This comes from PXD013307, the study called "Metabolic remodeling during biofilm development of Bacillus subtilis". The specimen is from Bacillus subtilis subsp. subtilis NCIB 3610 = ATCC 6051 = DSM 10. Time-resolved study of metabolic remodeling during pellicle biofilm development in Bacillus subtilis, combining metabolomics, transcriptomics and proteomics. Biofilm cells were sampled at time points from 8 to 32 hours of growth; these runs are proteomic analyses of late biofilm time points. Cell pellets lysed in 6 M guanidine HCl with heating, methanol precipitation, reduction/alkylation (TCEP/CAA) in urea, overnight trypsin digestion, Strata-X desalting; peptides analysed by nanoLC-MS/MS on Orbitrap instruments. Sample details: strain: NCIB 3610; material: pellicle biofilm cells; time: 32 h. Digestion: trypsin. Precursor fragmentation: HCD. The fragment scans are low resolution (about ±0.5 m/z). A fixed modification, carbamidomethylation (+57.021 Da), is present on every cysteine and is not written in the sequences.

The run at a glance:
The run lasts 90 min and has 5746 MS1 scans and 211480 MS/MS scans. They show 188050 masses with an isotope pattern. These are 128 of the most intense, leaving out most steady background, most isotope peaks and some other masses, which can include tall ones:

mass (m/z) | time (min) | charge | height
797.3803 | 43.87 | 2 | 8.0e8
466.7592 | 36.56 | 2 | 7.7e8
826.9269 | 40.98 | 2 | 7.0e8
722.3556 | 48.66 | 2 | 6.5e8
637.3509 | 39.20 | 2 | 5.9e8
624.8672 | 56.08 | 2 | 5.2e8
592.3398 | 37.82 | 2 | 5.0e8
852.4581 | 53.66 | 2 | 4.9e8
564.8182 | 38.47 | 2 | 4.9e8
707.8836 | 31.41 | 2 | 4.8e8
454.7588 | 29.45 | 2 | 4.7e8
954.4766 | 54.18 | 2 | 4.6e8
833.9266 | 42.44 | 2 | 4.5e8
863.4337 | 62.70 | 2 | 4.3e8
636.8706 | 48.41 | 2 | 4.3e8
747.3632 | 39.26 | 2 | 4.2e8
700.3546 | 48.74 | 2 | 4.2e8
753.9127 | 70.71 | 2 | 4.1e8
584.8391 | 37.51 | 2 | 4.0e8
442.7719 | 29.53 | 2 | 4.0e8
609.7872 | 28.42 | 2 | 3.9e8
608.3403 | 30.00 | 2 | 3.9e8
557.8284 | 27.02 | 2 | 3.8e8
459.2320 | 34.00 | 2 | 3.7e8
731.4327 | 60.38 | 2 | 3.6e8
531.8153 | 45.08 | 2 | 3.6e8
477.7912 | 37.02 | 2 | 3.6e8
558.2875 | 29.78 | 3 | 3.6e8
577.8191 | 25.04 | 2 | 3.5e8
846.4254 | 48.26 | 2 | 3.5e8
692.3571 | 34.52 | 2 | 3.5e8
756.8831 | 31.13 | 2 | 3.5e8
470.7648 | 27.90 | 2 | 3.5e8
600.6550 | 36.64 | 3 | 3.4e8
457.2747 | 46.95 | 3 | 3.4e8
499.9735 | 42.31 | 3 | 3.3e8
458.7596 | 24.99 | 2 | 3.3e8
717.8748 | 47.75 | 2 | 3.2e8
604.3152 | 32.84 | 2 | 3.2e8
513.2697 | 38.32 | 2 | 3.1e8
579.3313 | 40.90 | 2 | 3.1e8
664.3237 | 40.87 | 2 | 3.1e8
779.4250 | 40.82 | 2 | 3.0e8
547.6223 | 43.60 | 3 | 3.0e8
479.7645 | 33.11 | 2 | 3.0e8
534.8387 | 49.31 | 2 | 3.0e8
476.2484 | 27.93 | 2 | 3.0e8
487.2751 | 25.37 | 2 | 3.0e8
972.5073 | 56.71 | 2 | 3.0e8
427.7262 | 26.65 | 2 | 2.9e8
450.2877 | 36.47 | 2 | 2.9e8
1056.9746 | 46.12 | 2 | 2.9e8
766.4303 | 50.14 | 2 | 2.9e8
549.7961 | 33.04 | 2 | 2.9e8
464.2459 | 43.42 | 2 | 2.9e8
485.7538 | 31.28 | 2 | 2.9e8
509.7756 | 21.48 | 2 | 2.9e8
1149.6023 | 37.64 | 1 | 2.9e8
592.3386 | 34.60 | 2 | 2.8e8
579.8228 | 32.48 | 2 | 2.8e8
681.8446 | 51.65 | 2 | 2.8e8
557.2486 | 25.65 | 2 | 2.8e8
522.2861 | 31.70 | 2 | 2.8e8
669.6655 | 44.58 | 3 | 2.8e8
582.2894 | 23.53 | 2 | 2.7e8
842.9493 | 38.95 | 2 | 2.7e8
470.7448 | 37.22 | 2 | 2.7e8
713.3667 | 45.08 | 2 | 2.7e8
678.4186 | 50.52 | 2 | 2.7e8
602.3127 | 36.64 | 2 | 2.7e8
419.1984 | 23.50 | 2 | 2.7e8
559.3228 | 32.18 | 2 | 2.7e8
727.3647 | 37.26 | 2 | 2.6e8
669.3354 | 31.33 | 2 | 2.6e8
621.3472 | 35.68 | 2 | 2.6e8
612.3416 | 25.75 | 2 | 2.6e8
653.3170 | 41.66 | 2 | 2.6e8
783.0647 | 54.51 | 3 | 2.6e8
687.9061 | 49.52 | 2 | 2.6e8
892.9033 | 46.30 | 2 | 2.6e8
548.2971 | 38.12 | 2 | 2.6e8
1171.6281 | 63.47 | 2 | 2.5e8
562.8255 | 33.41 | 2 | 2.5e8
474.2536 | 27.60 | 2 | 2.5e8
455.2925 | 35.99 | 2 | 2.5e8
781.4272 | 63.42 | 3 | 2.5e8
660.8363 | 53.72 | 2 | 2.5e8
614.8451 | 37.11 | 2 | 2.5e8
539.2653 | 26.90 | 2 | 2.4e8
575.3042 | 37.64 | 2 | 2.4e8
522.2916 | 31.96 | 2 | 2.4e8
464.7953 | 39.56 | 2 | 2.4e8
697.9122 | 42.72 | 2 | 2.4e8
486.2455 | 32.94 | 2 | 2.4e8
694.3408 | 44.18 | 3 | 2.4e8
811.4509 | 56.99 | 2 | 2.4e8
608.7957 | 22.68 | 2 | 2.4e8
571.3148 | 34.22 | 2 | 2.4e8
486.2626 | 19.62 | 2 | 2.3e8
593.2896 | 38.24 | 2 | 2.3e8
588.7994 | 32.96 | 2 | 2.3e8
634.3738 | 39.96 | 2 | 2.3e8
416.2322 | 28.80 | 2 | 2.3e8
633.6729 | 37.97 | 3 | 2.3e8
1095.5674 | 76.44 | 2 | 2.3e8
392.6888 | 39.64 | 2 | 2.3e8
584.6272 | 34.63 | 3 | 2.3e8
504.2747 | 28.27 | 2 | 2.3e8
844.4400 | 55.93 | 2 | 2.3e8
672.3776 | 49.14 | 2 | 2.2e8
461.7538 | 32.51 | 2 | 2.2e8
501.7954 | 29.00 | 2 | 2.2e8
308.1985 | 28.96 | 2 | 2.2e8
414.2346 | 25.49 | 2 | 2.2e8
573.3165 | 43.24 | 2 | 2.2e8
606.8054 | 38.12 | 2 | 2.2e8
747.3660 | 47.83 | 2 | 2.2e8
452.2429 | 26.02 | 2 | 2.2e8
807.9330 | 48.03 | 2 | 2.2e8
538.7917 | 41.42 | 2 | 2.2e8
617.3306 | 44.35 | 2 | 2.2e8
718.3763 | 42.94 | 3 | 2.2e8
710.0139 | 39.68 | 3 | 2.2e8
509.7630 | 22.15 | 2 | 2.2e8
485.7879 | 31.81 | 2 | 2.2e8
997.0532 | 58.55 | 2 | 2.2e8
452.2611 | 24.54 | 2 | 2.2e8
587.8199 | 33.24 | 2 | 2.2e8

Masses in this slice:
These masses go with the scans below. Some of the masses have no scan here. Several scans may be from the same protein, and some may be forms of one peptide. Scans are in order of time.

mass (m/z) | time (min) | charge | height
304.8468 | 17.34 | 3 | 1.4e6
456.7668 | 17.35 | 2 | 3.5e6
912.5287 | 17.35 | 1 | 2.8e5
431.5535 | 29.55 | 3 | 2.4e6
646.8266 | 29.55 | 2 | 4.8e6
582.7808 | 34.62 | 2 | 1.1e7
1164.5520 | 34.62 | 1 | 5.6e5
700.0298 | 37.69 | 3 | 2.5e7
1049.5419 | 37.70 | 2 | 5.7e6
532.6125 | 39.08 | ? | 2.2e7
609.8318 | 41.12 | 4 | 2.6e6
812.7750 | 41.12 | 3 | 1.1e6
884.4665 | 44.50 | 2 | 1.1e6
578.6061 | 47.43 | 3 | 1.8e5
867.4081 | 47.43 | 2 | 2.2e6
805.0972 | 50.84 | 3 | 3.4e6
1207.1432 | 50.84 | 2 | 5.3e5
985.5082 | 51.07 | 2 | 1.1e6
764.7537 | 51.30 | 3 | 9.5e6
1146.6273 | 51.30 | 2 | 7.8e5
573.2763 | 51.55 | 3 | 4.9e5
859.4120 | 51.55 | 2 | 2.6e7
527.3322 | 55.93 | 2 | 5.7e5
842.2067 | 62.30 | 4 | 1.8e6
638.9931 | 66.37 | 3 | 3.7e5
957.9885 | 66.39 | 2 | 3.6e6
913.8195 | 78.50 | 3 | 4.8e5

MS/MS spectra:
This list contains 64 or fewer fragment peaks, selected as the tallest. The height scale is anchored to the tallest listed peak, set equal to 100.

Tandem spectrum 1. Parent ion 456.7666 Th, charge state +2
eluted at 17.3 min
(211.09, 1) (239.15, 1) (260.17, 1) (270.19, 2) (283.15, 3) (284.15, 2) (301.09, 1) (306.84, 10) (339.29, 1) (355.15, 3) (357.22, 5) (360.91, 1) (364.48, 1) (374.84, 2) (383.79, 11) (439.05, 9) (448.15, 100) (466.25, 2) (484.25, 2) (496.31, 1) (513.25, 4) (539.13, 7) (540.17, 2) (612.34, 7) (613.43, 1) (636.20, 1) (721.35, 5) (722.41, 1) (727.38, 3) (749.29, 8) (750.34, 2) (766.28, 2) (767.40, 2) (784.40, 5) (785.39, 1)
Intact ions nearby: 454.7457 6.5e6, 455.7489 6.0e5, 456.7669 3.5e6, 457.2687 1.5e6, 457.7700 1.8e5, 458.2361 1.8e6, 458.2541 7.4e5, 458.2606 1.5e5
Ranked matches: {"QGDVRPLK": 0.99}
Assignments:
precursor-H2O++	448.15
b7++ or y7-H2O++	383.79
y5++	306.84
b7-NH3	749.29
b5-NH3	539.13
y5	612.34
y7	784.40
y3	357.22
y4	513.25
y6	727.38
y6-H2O++	355.15
b3-H2O	283.15
y7-NH3	767.40
b7	766.28
b7-NH3 M+1	750.34
b5-NH3 M+1	540.17
y5 M+1	613.43
y7 M+1	785.39
y2	260.17

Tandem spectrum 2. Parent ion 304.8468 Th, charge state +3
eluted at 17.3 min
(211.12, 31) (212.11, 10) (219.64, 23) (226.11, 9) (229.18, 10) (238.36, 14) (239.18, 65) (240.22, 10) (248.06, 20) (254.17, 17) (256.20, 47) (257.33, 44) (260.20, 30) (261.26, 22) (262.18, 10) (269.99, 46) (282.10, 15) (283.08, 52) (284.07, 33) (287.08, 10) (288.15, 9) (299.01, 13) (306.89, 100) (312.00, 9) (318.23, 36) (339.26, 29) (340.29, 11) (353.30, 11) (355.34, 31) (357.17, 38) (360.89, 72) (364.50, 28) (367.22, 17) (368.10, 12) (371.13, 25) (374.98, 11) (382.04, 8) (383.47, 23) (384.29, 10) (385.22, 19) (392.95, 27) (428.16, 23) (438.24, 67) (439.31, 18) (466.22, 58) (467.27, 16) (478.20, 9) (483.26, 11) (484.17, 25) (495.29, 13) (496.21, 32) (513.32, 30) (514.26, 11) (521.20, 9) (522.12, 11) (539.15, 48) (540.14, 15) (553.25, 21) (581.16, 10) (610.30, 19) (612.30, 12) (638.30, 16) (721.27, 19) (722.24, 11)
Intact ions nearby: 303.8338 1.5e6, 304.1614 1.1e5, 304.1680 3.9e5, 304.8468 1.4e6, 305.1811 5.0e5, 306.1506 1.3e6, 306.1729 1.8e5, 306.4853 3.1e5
Same neutral mass as scan 1, in a different charge state and at about the same time. Recurring here: that scan's y2, y3, y4, y5 and y5++.
Ranked matches: {"QGDVRPLK": 0.99}
Assignments:
y5++	306.89
y3	357.17
y2	260.20
y4	513.32
y3-H2O	339.26
y6++	364.50
y7++	392.95
precursor-H2O+++	299.01
y5	612.30
y4 M+1	514.26

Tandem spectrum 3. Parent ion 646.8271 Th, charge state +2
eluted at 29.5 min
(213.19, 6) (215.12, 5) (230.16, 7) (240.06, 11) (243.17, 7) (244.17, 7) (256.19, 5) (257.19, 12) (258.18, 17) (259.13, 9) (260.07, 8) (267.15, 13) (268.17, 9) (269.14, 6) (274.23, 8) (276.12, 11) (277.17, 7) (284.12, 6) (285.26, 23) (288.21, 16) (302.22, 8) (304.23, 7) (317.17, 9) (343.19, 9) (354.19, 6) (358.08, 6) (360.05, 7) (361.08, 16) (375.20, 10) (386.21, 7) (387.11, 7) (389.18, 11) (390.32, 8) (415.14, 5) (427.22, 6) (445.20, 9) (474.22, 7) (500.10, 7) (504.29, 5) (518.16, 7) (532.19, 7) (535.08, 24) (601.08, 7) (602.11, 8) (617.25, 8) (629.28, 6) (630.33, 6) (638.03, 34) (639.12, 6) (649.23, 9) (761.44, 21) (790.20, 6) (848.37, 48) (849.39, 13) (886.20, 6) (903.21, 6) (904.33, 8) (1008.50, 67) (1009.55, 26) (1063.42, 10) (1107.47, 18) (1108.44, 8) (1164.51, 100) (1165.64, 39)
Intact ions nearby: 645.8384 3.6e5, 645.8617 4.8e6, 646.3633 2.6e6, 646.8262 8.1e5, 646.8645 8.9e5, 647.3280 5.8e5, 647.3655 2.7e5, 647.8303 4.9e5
Ranked matches: {"KGVCSILCAER": 0.99}
Assignments:
y10	1164.51
y8	1008.50
y7	848.37
y10 M+1	1165.64
precursor-H2O++	638.03
y8 M+1	1009.55
y4	535.08
b3	285.26
y6	761.44
y9	1107.47
b3-H2O	267.15
y7 M+1	849.39
a3	257.19
y3	375.20
b4	445.20
y9 M+1	1108.44
y2	304.23
b5	532.19
y4-NH3	518.16
y3-NH3	358.08
b4-H2O	427.22
a5	504.29

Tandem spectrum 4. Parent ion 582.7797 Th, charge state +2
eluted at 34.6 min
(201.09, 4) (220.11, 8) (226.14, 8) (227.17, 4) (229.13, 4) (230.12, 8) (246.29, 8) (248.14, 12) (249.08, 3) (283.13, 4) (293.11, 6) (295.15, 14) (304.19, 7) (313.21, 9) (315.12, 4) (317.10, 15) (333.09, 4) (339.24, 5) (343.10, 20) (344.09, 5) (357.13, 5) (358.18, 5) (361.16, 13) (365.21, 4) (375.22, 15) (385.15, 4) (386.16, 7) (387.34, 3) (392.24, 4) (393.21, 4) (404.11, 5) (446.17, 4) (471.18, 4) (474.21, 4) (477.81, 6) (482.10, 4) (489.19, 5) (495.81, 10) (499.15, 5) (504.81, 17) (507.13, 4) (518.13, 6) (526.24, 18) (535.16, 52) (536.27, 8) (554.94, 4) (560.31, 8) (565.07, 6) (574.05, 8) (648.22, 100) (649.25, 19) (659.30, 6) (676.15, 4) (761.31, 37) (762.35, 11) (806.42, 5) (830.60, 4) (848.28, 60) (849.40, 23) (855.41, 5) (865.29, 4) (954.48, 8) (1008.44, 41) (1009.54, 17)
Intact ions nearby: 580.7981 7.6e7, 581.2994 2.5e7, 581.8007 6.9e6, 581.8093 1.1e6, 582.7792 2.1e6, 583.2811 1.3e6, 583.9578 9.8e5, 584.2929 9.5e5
Relative to scan 3, the neutral mass is about 128.09 Da lighter. Recurring here: that scan's y2, y3, y4, y6, y7 and y8. Shifted by that mass: that scan's b4 to 317.10 (b3 here), b5 to 404.11 (b4 here).
Ranked matches: {"GVCSILCAER": 0.99}
Assignments:
y5	648.22
y7	848.28
y4	535.16
y8	1008.44
y6	761.31
y7 M+1	849.40
y5 M+1	649.25
y8 M+1	1009.54
y8++	504.81
b3	317.10
y3	375.22
y6 M+1	762.35
y8-H2O++	495.81
precursor-H2O++	574.05
y4 M+1	536.27
b4-H2O	386.16
y2	304.19
y4-NH3	518.13
y3-H2O	357.13
b4	404.11
a5	489.19
b5-H2O	499.15

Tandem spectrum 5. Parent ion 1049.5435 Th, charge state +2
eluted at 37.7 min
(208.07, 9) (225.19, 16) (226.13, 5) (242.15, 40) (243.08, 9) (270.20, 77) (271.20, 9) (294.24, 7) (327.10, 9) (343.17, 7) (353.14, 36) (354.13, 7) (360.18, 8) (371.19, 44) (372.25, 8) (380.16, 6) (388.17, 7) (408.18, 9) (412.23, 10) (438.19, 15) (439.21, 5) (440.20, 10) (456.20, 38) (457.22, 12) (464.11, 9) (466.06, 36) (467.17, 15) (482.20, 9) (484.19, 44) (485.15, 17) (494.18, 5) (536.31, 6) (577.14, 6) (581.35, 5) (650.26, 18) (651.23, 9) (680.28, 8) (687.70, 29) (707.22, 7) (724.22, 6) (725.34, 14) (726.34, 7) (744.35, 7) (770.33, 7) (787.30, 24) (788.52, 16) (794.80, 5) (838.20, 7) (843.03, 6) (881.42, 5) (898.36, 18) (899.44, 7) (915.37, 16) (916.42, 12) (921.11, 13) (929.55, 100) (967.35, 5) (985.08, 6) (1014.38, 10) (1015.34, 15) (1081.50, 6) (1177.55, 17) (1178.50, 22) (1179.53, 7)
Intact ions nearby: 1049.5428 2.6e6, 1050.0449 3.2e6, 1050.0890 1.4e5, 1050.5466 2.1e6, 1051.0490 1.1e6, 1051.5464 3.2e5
Ranked matches: {"LQPGDTLPVYVQHNQNFK": 0.99}
Assignments:
b2	242.15
y6	787.30
y5	650.26
y7-NH3	898.36
y9	1177.55
y7	915.37
b2-NH3	225.19
b7	725.34
y7 M+1	916.42
y8	1014.38
y3	408.18
y5 M+1	651.23
y6-NH3	770.33
y7-NH3 M+1	899.44
b7 M+1	726.34
y2	294.24
b7-H2O	707.22
y4	536.31
b5-NH3	494.18

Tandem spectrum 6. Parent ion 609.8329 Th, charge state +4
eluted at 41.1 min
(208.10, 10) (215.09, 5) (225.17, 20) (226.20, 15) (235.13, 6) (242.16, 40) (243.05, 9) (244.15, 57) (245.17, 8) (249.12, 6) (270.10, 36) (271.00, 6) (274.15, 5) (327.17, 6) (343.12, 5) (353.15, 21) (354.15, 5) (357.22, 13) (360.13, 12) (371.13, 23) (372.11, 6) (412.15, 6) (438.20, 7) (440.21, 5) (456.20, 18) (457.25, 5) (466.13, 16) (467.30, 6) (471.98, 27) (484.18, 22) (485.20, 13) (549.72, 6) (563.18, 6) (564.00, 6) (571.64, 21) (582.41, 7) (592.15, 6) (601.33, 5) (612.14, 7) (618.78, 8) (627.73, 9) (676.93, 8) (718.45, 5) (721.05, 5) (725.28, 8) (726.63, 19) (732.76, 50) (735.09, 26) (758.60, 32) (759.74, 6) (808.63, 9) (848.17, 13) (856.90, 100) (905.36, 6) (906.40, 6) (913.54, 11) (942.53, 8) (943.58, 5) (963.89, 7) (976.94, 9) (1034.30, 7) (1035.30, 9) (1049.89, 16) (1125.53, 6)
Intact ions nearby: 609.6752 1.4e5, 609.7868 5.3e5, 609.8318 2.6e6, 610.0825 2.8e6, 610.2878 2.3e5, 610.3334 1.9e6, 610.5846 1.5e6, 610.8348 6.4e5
Compared with scan 5, the neutral mass is about 338.23 Da heavier. The peaks in common include scan 5's b2 and b7. Moved by the same mass: scan 5's y6 to 1125.53 (y9 here).
Ranked matches: {"LQPGDTLPVYVQHNQNFKLPK": 0.99}
Assignments:
y14++	856.90
y2	244.15
y19+++	732.76
b2	242.16
y12++	758.60
y14+++	571.64
b2-NH3	225.17
y18++	1049.89
y3	357.22
b17++	976.94
y10++	627.73
y11++	676.93
b7	725.28
b6	612.14
y9	1125.53

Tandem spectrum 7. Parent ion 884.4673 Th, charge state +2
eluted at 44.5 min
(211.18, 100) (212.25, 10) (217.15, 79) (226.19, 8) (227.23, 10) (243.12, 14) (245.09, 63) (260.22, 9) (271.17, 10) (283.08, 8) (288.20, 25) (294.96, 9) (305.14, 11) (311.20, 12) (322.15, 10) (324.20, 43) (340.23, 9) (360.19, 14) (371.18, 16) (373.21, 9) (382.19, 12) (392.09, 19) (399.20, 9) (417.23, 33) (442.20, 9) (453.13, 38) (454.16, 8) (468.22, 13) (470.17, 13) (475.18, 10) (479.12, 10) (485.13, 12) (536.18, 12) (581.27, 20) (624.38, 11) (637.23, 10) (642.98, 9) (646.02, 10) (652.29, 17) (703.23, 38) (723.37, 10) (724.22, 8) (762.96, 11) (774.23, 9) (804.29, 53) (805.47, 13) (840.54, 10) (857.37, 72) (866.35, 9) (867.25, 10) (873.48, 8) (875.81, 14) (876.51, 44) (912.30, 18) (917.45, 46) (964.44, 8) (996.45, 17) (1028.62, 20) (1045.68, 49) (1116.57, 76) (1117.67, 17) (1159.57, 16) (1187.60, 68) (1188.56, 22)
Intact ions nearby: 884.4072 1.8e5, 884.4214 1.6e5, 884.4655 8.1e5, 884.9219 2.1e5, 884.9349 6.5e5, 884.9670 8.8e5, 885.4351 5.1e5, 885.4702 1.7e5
Ranked matches: {"PLLEQAAQLTGNDELR": 0.99}
Assignments:
b2	211.18
y10	1116.57
y11	1187.60
y7	804.29
y9	1045.68
y8	917.45
b3	324.20
y6	703.23
b4	453.13
y3	417.23
y2	288.20
y11 M+1	1188.56
b5	581.27
b6	652.29
y10 M+1	1117.67
y7 M+1	805.47
a6	624.38
y2-NH3	271.17
b7	723.37
y3-H2O	399.20
b4 M+1	454.16
b9	964.44

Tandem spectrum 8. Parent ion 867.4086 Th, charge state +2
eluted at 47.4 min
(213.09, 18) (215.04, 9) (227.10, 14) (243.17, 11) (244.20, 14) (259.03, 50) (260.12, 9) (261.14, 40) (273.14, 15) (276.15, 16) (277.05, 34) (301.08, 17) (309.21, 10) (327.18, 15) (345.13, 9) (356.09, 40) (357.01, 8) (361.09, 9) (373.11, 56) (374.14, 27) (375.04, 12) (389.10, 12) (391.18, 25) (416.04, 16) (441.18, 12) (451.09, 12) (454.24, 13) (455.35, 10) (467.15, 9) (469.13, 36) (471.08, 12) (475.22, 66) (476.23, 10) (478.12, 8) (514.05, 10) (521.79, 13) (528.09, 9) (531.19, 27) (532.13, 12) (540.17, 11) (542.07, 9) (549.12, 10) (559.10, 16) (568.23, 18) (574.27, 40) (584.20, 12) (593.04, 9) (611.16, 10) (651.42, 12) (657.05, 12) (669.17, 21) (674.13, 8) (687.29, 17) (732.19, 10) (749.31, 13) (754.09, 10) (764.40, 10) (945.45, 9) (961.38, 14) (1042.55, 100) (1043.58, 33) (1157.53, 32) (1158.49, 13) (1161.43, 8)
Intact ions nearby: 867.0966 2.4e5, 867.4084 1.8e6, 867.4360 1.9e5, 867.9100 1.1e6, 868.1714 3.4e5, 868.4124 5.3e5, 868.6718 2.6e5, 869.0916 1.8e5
Ranked matches: {"EM[Oxidation]NWDPEEIVTLNK": 0.99}
Assignments:
y9	1042.55
y4	475.22
b3-H2O	373.11
b2-H2O	259.03
y5	574.27
y2	261.14
y3-H2O	356.09
b2	277.05
y9 M+1	1043.58
y10	1157.53
y3	374.14
b3	391.18
y6	687.29
b4-H2O	559.10
y10 M+1	1158.49
y9++	521.79
y2-H2O	243.17
a4	549.12
y4 M+1	476.23
y8	945.45
y3-H2O M+1	357.01
b5-H2O	674.13

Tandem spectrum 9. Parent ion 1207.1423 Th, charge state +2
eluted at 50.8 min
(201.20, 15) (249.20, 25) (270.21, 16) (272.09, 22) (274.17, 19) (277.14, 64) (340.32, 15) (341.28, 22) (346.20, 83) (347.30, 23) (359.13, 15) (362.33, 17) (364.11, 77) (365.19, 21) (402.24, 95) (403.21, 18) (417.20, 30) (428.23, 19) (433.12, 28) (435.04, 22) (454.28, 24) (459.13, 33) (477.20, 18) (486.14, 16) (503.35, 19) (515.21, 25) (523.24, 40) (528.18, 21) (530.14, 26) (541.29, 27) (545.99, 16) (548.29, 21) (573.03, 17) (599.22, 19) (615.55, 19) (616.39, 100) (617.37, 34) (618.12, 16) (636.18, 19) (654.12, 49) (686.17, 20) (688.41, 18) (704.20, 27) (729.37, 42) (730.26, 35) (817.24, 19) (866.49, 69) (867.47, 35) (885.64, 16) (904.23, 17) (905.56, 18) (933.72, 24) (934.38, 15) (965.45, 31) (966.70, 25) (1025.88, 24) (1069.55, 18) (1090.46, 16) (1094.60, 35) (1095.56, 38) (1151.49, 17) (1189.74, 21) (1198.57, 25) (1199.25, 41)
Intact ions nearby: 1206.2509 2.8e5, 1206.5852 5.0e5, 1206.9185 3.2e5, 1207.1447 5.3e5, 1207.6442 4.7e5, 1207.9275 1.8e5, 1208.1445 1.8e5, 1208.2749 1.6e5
Ranked matches: {"LYSIASSLSANPDEVHLTIGAVR": 0.99}
Assignments:
y6	616.39
y4	402.24
b3-H2O	346.20
b3	364.11
y8	866.49
b2	277.14
y12++	654.12
y7	729.37
y10	1094.60
y8 M+1	867.47
y6 M+1	617.37
y9	965.45
a2	249.20
y5	515.21
y18++	933.72
b5	548.29
b3 M+1	365.19
y2	274.17
y4 M+1	403.21
b4	477.20
b11-NH3	1090.46

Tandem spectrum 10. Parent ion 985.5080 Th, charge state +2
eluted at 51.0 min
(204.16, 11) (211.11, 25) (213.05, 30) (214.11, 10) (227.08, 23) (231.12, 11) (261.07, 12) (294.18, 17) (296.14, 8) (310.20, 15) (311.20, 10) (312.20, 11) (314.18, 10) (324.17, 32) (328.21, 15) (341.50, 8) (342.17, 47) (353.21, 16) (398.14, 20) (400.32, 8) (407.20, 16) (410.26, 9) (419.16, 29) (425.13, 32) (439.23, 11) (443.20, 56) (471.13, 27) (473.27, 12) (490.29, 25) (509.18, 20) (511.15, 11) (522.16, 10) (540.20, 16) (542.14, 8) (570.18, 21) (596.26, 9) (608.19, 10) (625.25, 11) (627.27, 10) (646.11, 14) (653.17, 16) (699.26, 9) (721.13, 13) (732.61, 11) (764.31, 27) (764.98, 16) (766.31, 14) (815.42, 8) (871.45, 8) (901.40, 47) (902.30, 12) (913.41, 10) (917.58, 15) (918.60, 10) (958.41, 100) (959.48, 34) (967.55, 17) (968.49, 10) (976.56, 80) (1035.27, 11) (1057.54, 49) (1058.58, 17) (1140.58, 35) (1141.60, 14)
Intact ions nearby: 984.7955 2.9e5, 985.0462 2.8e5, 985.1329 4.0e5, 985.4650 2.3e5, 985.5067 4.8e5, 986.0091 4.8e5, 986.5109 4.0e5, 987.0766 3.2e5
Ranked matches: {"DPETPIIM[Oxidation]VGPGTGVAPFR": 0.99}
Assignments:
y10	958.41
precursor-H2O++	976.56
b4	443.20
y11	1057.54
b3	342.17
y9	901.40
y10 M+1	959.48
b3-H2O	324.17
b4-H2O	425.13
b2	213.05
y3	419.16
y4	490.29
y11 M+1	1058.58
b6	653.17
b5	540.20
b7	766.31
y9 M+1	902.30
a6	625.25
a3	314.18
b5-H2O	522.16
b8	913.41

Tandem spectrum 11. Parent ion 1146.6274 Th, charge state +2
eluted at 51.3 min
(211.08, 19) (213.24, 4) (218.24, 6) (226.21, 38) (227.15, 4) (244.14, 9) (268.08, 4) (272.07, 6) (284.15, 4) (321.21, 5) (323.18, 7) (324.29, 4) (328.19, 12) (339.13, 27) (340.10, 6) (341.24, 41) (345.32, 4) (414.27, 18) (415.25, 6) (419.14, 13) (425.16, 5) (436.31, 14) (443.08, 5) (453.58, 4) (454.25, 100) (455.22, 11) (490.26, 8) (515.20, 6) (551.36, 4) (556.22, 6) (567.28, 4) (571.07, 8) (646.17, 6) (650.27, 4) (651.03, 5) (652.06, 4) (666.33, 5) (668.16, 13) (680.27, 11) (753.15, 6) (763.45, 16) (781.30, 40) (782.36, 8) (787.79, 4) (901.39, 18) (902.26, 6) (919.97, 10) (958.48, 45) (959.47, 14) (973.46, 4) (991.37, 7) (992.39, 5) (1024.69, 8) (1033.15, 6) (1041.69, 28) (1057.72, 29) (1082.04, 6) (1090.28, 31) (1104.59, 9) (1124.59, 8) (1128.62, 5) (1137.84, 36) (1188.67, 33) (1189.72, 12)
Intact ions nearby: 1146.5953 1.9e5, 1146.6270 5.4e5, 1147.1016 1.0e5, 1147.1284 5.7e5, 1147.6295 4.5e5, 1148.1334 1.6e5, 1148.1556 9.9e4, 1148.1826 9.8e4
Relative to scan 10, this peptide measures about 322.24 Da heavier. Recurring here: that scan's y3, y4, y9 and y10.
Ranked matches: {"LPKDPETPIIMVGPGTGVAPFR": 0.99}
Assignments:
b4	454.25
y10	958.48
b7	781.30
precursor-H2O++	1137.84
y12	1188.67
y21++	1090.28
y20++	1041.69
b3	339.13
b2	211.08
y9	901.39
b7-H2O	763.45
y10 M+1	959.47
b4-H2O	436.31
y3	419.14
y12 M+1	1189.72
b4 M+1	455.22
b6	680.27
y18++	919.97
b10	1104.59
b7 M+1	782.36
y4	490.26
b9	991.37
y6	646.17
y9 M+1	902.26
b3-H2O	321.21
b9 M+1	992.39
b5	551.36
b9-H2O	973.46

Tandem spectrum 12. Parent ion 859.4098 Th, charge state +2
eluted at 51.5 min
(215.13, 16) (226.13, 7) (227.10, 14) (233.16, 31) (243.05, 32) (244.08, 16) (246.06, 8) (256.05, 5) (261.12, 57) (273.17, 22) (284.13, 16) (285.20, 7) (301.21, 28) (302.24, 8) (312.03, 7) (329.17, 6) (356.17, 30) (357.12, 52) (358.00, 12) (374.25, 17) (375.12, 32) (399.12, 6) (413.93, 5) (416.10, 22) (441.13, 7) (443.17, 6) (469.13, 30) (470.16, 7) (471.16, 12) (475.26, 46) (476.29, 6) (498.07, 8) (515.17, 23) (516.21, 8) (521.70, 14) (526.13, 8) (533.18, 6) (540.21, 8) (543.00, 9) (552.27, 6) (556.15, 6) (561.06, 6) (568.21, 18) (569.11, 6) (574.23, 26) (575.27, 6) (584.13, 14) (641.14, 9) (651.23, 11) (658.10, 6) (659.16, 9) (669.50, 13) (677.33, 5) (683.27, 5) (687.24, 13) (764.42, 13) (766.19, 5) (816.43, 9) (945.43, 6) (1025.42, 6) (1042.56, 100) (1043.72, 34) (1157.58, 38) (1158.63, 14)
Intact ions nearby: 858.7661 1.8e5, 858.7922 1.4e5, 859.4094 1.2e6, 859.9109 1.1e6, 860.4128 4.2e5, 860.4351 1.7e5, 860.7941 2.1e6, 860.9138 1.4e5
Compared with scan 8, this peptide measures about 16.00 Da lighter. Shared peaks include scan 8's y2, y3, y4, y5, y8, y9, y9++ and y10. Moved by the same mass: scan 8's b3 to 375.12.
Ranked matches: {"EMNWDPEEIVTLNK": 0.99}
Assignments:
y9	1042.56
y2	261.12
b3-H2O	357.12
y4	475.26
y10	1157.58
y9 M+1	1043.72
b3	375.12
b2-H2O or y2-H2O	243.05
a2	233.16
y3-H2O	356.17
y5	574.23
y3	374.25
y10 M+1	1158.63
y9++	521.70
y6-H2O	669.50
y7	816.43
b5-NH3	659.16
y5 M+1	575.27
a4	533.18
b5-H2O	658.10
b4	561.06
y4 M+1	476.29
y8	945.43

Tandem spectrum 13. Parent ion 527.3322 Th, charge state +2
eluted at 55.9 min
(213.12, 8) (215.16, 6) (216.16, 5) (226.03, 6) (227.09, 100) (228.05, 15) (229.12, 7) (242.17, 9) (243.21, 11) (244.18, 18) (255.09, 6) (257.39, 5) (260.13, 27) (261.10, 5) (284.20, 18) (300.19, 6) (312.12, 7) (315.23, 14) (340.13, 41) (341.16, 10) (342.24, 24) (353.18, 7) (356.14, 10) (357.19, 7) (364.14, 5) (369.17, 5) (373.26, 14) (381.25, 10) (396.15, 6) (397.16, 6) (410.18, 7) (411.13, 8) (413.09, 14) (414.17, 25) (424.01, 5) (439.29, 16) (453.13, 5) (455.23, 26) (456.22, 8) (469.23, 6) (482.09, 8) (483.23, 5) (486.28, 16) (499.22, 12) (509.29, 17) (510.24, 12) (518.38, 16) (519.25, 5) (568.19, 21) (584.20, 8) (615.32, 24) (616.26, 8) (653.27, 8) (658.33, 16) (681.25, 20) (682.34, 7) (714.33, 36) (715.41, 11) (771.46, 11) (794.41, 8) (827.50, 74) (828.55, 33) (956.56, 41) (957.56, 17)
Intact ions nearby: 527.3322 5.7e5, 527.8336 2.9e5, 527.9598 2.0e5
Ranked matches: {"PELVELLLK": 0.99}
Assignments:
b2	227.09
y7	827.50
b3	340.13
y8	956.56
y6	714.33
y7 M+1	828.55
y2	260.13
y7++	414.17
y5	615.32
b5	568.19
b6	681.25
y8 M+1	957.56
y4	486.28
precursor-H2O++	518.38
b4	439.29
y3	373.26
y6 M+1	715.41
y2-H2O	242.17
y5 M+1	616.26
b7	794.41
b6 M+1	682.34
a3	312.12
y4-NH3	469.23

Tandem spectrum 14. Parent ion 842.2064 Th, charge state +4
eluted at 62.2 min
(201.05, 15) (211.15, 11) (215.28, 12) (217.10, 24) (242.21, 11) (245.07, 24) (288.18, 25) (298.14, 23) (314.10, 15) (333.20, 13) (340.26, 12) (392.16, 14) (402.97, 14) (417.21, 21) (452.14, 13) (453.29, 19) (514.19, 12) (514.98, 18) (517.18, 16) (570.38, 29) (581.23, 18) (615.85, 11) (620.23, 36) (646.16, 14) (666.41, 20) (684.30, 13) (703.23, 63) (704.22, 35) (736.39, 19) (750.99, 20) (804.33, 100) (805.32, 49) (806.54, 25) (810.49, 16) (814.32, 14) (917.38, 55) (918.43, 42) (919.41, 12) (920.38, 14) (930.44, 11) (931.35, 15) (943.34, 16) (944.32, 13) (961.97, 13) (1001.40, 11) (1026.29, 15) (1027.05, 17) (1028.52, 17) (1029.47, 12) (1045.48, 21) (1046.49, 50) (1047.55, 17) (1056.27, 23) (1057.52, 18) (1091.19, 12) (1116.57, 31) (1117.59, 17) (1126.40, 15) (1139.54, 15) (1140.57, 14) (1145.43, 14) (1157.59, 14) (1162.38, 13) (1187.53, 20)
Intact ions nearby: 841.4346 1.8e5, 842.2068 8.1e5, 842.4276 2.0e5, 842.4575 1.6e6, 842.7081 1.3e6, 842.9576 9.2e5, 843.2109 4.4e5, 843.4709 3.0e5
Against scan 7, the neutral mass is about 1597.88 Da heavier. Shared peaks include scan 7's y2, y3, y6, y7, y8, y9, y10 and y11.
Ranked matches: {"EALISHYEITVLTKPLLEQAAQLTGNDELR": 0.99}
Assignments:
y7	804.33
y6	703.23
y8	917.38
y19-H2O++	1046.49
y7 M+1	805.32
y6 M+1	704.22
y10	1116.57
y2	288.18
y9	1045.48
y3	417.21
y11	1187.53
y10 M+1	1117.59
a9 or y9-NH3	1028.52
b8	943.34
b3	314.10
b18++	1026.29
b10-H2O	1139.54
b2	201.05
b10	1157.59
b7	814.32
y5	646.16
b17++	961.97
b5	514.19

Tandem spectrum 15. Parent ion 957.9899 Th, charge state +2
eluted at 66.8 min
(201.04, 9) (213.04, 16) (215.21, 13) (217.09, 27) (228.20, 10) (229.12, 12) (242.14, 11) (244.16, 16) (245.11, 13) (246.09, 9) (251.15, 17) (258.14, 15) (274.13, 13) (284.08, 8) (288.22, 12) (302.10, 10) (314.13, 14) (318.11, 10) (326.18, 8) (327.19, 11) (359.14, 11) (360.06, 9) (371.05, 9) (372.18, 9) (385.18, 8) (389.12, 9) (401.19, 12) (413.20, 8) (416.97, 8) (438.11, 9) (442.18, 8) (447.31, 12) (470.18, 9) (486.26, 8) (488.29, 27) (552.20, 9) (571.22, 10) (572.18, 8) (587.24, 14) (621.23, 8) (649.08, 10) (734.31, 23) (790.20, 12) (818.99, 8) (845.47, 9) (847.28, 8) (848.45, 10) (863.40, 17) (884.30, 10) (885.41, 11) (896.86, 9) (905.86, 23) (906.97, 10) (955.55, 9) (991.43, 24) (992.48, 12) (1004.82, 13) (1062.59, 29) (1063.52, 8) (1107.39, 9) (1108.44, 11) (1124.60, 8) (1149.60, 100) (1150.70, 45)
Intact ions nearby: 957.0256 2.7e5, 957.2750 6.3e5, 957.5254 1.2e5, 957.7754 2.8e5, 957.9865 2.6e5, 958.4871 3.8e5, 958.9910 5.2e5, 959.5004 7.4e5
Ranked matches: {"DYGPFSVSAQEFVSILR": 0.99}
Assignments:
y10	1149.60
y10 M+1	1150.70
y9	1062.59
y4	488.29
y8	991.43
y6	734.31
y7	863.40
a2	251.15
y5	587.24
y3	401.19
y2	288.22
y8 M+1	992.48
b3-H2O	318.11
b6-H2O	649.08
y7-H2O	845.47
y4-H2O	470.18
a5	552.20
y15++	818.99
y9 M+1	1063.52

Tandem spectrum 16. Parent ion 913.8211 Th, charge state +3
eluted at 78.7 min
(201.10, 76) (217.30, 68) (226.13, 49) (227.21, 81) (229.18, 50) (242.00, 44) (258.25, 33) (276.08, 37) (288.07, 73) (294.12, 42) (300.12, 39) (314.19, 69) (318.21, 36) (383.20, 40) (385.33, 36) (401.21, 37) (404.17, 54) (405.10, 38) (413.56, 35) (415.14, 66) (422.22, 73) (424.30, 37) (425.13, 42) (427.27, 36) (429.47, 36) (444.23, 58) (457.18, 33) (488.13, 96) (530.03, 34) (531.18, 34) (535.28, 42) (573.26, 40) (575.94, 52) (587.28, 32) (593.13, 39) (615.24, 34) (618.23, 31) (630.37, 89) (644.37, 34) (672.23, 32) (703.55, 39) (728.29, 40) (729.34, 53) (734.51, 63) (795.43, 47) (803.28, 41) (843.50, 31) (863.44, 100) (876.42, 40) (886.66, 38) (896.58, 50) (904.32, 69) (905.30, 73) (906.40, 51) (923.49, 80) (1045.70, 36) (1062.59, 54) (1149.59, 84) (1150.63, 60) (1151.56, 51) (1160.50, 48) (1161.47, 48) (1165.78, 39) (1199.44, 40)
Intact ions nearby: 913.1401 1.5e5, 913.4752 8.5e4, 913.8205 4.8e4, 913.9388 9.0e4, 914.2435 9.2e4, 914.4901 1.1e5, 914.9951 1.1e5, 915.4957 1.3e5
Compared with scan 15, this peptide measures about 824.48 Da heavier. The peaks in common include scan 15's y2, y3, y4, y5, y6, y7, y9 and y10.
Ranked matches: {"DLLDLVRDYGPFSVSAQEFVSILR": 0.99}
Assignments:
y7	863.44
y4	488.13
y10	1149.59
a2	201.10
y2	288.07
a3	314.19
y6	734.51
y10 M+1	1150.63
y9	1062.59
b2	229.18
b10	1160.50
y21++	1199.44
y3	401.21
b4	457.18
y5	587.28

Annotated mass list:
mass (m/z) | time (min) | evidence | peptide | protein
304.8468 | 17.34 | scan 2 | QGDVRPLK | cysJ
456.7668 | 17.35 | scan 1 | QGDVRPLK | cysJ
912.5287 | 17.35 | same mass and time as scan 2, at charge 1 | QGDVRPLK | cysJ
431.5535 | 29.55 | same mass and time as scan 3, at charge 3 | KGVCSILCAER | cysJ
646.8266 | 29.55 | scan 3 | KGVCSILCAER | cysJ
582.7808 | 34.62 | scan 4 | GVCSILCAER | cysJ
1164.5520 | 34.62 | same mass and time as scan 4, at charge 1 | GVCSILCAER | cysJ
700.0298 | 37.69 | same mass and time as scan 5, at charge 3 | LQPGDTLPVYVQHNQNFK | cysJ
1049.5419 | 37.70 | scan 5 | LQPGDTLPVYVQHNQNFK | cysJ
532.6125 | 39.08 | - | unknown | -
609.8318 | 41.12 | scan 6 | LQPGDTLPVYVQHNQNFKLPK | cysJ
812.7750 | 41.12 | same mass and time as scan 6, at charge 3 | LQPGDTLPVYVQHNQNFKLPK | cysJ
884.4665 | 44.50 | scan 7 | PLLEQAAQLTGNDELR | cysJ
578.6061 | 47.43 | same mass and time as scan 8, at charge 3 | EM[Oxidation]NWDPEEIVTLNK | cysJ
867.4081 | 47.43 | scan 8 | EM[Oxidation]NWDPEEIVTLNK | cysJ
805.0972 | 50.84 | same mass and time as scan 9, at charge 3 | LYSIASSLSANPDEVHLTIGAVR | cysJ
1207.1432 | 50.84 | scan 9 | LYSIASSLSANPDEVHLTIGAVR | cysJ
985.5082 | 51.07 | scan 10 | DPETPIIM[Oxidation]VGPGTGVAPFR | cysJ (or a close relative)
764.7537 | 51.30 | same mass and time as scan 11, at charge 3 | LPKDPETPIIMVGPGTGVAPFR | cysJ (or a close relative)
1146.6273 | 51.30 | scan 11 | LPKDPETPIIMVGPGTGVAPFR | cysJ (or a close relative)
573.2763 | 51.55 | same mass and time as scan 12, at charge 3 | EMNWDPEEIVTLNK | cysJ
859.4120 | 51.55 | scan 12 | EMNWDPEEIVTLNK | cysJ
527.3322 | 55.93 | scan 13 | PELVELLLK | cysJ
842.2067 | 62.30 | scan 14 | EALISHYEITVLTKPLLEQAAQLTGNDELR | cysJ
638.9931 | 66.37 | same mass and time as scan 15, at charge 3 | DYGPFSVSAQEFVSILR | cysJ
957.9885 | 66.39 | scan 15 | DYGPFSVSAQEFVSILR | cysJ
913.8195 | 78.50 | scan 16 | DLLDLVRDYGPFSVSAQEFVSILR | cysJ

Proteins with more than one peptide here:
- Scans 1, 2, 3, 4, 5, 6, 7, 8, 9, 10, 11, 12, 13, 14, 15 and 16: 14 peptides of Sulfite reductase [NADPH] flavoprotein alpha-component (cysJ, O32214). These scans cover residues 285-345, 364-387, 393-415 and 424-474 of its 605 residues. 2 of the peptides could also come from a close relative.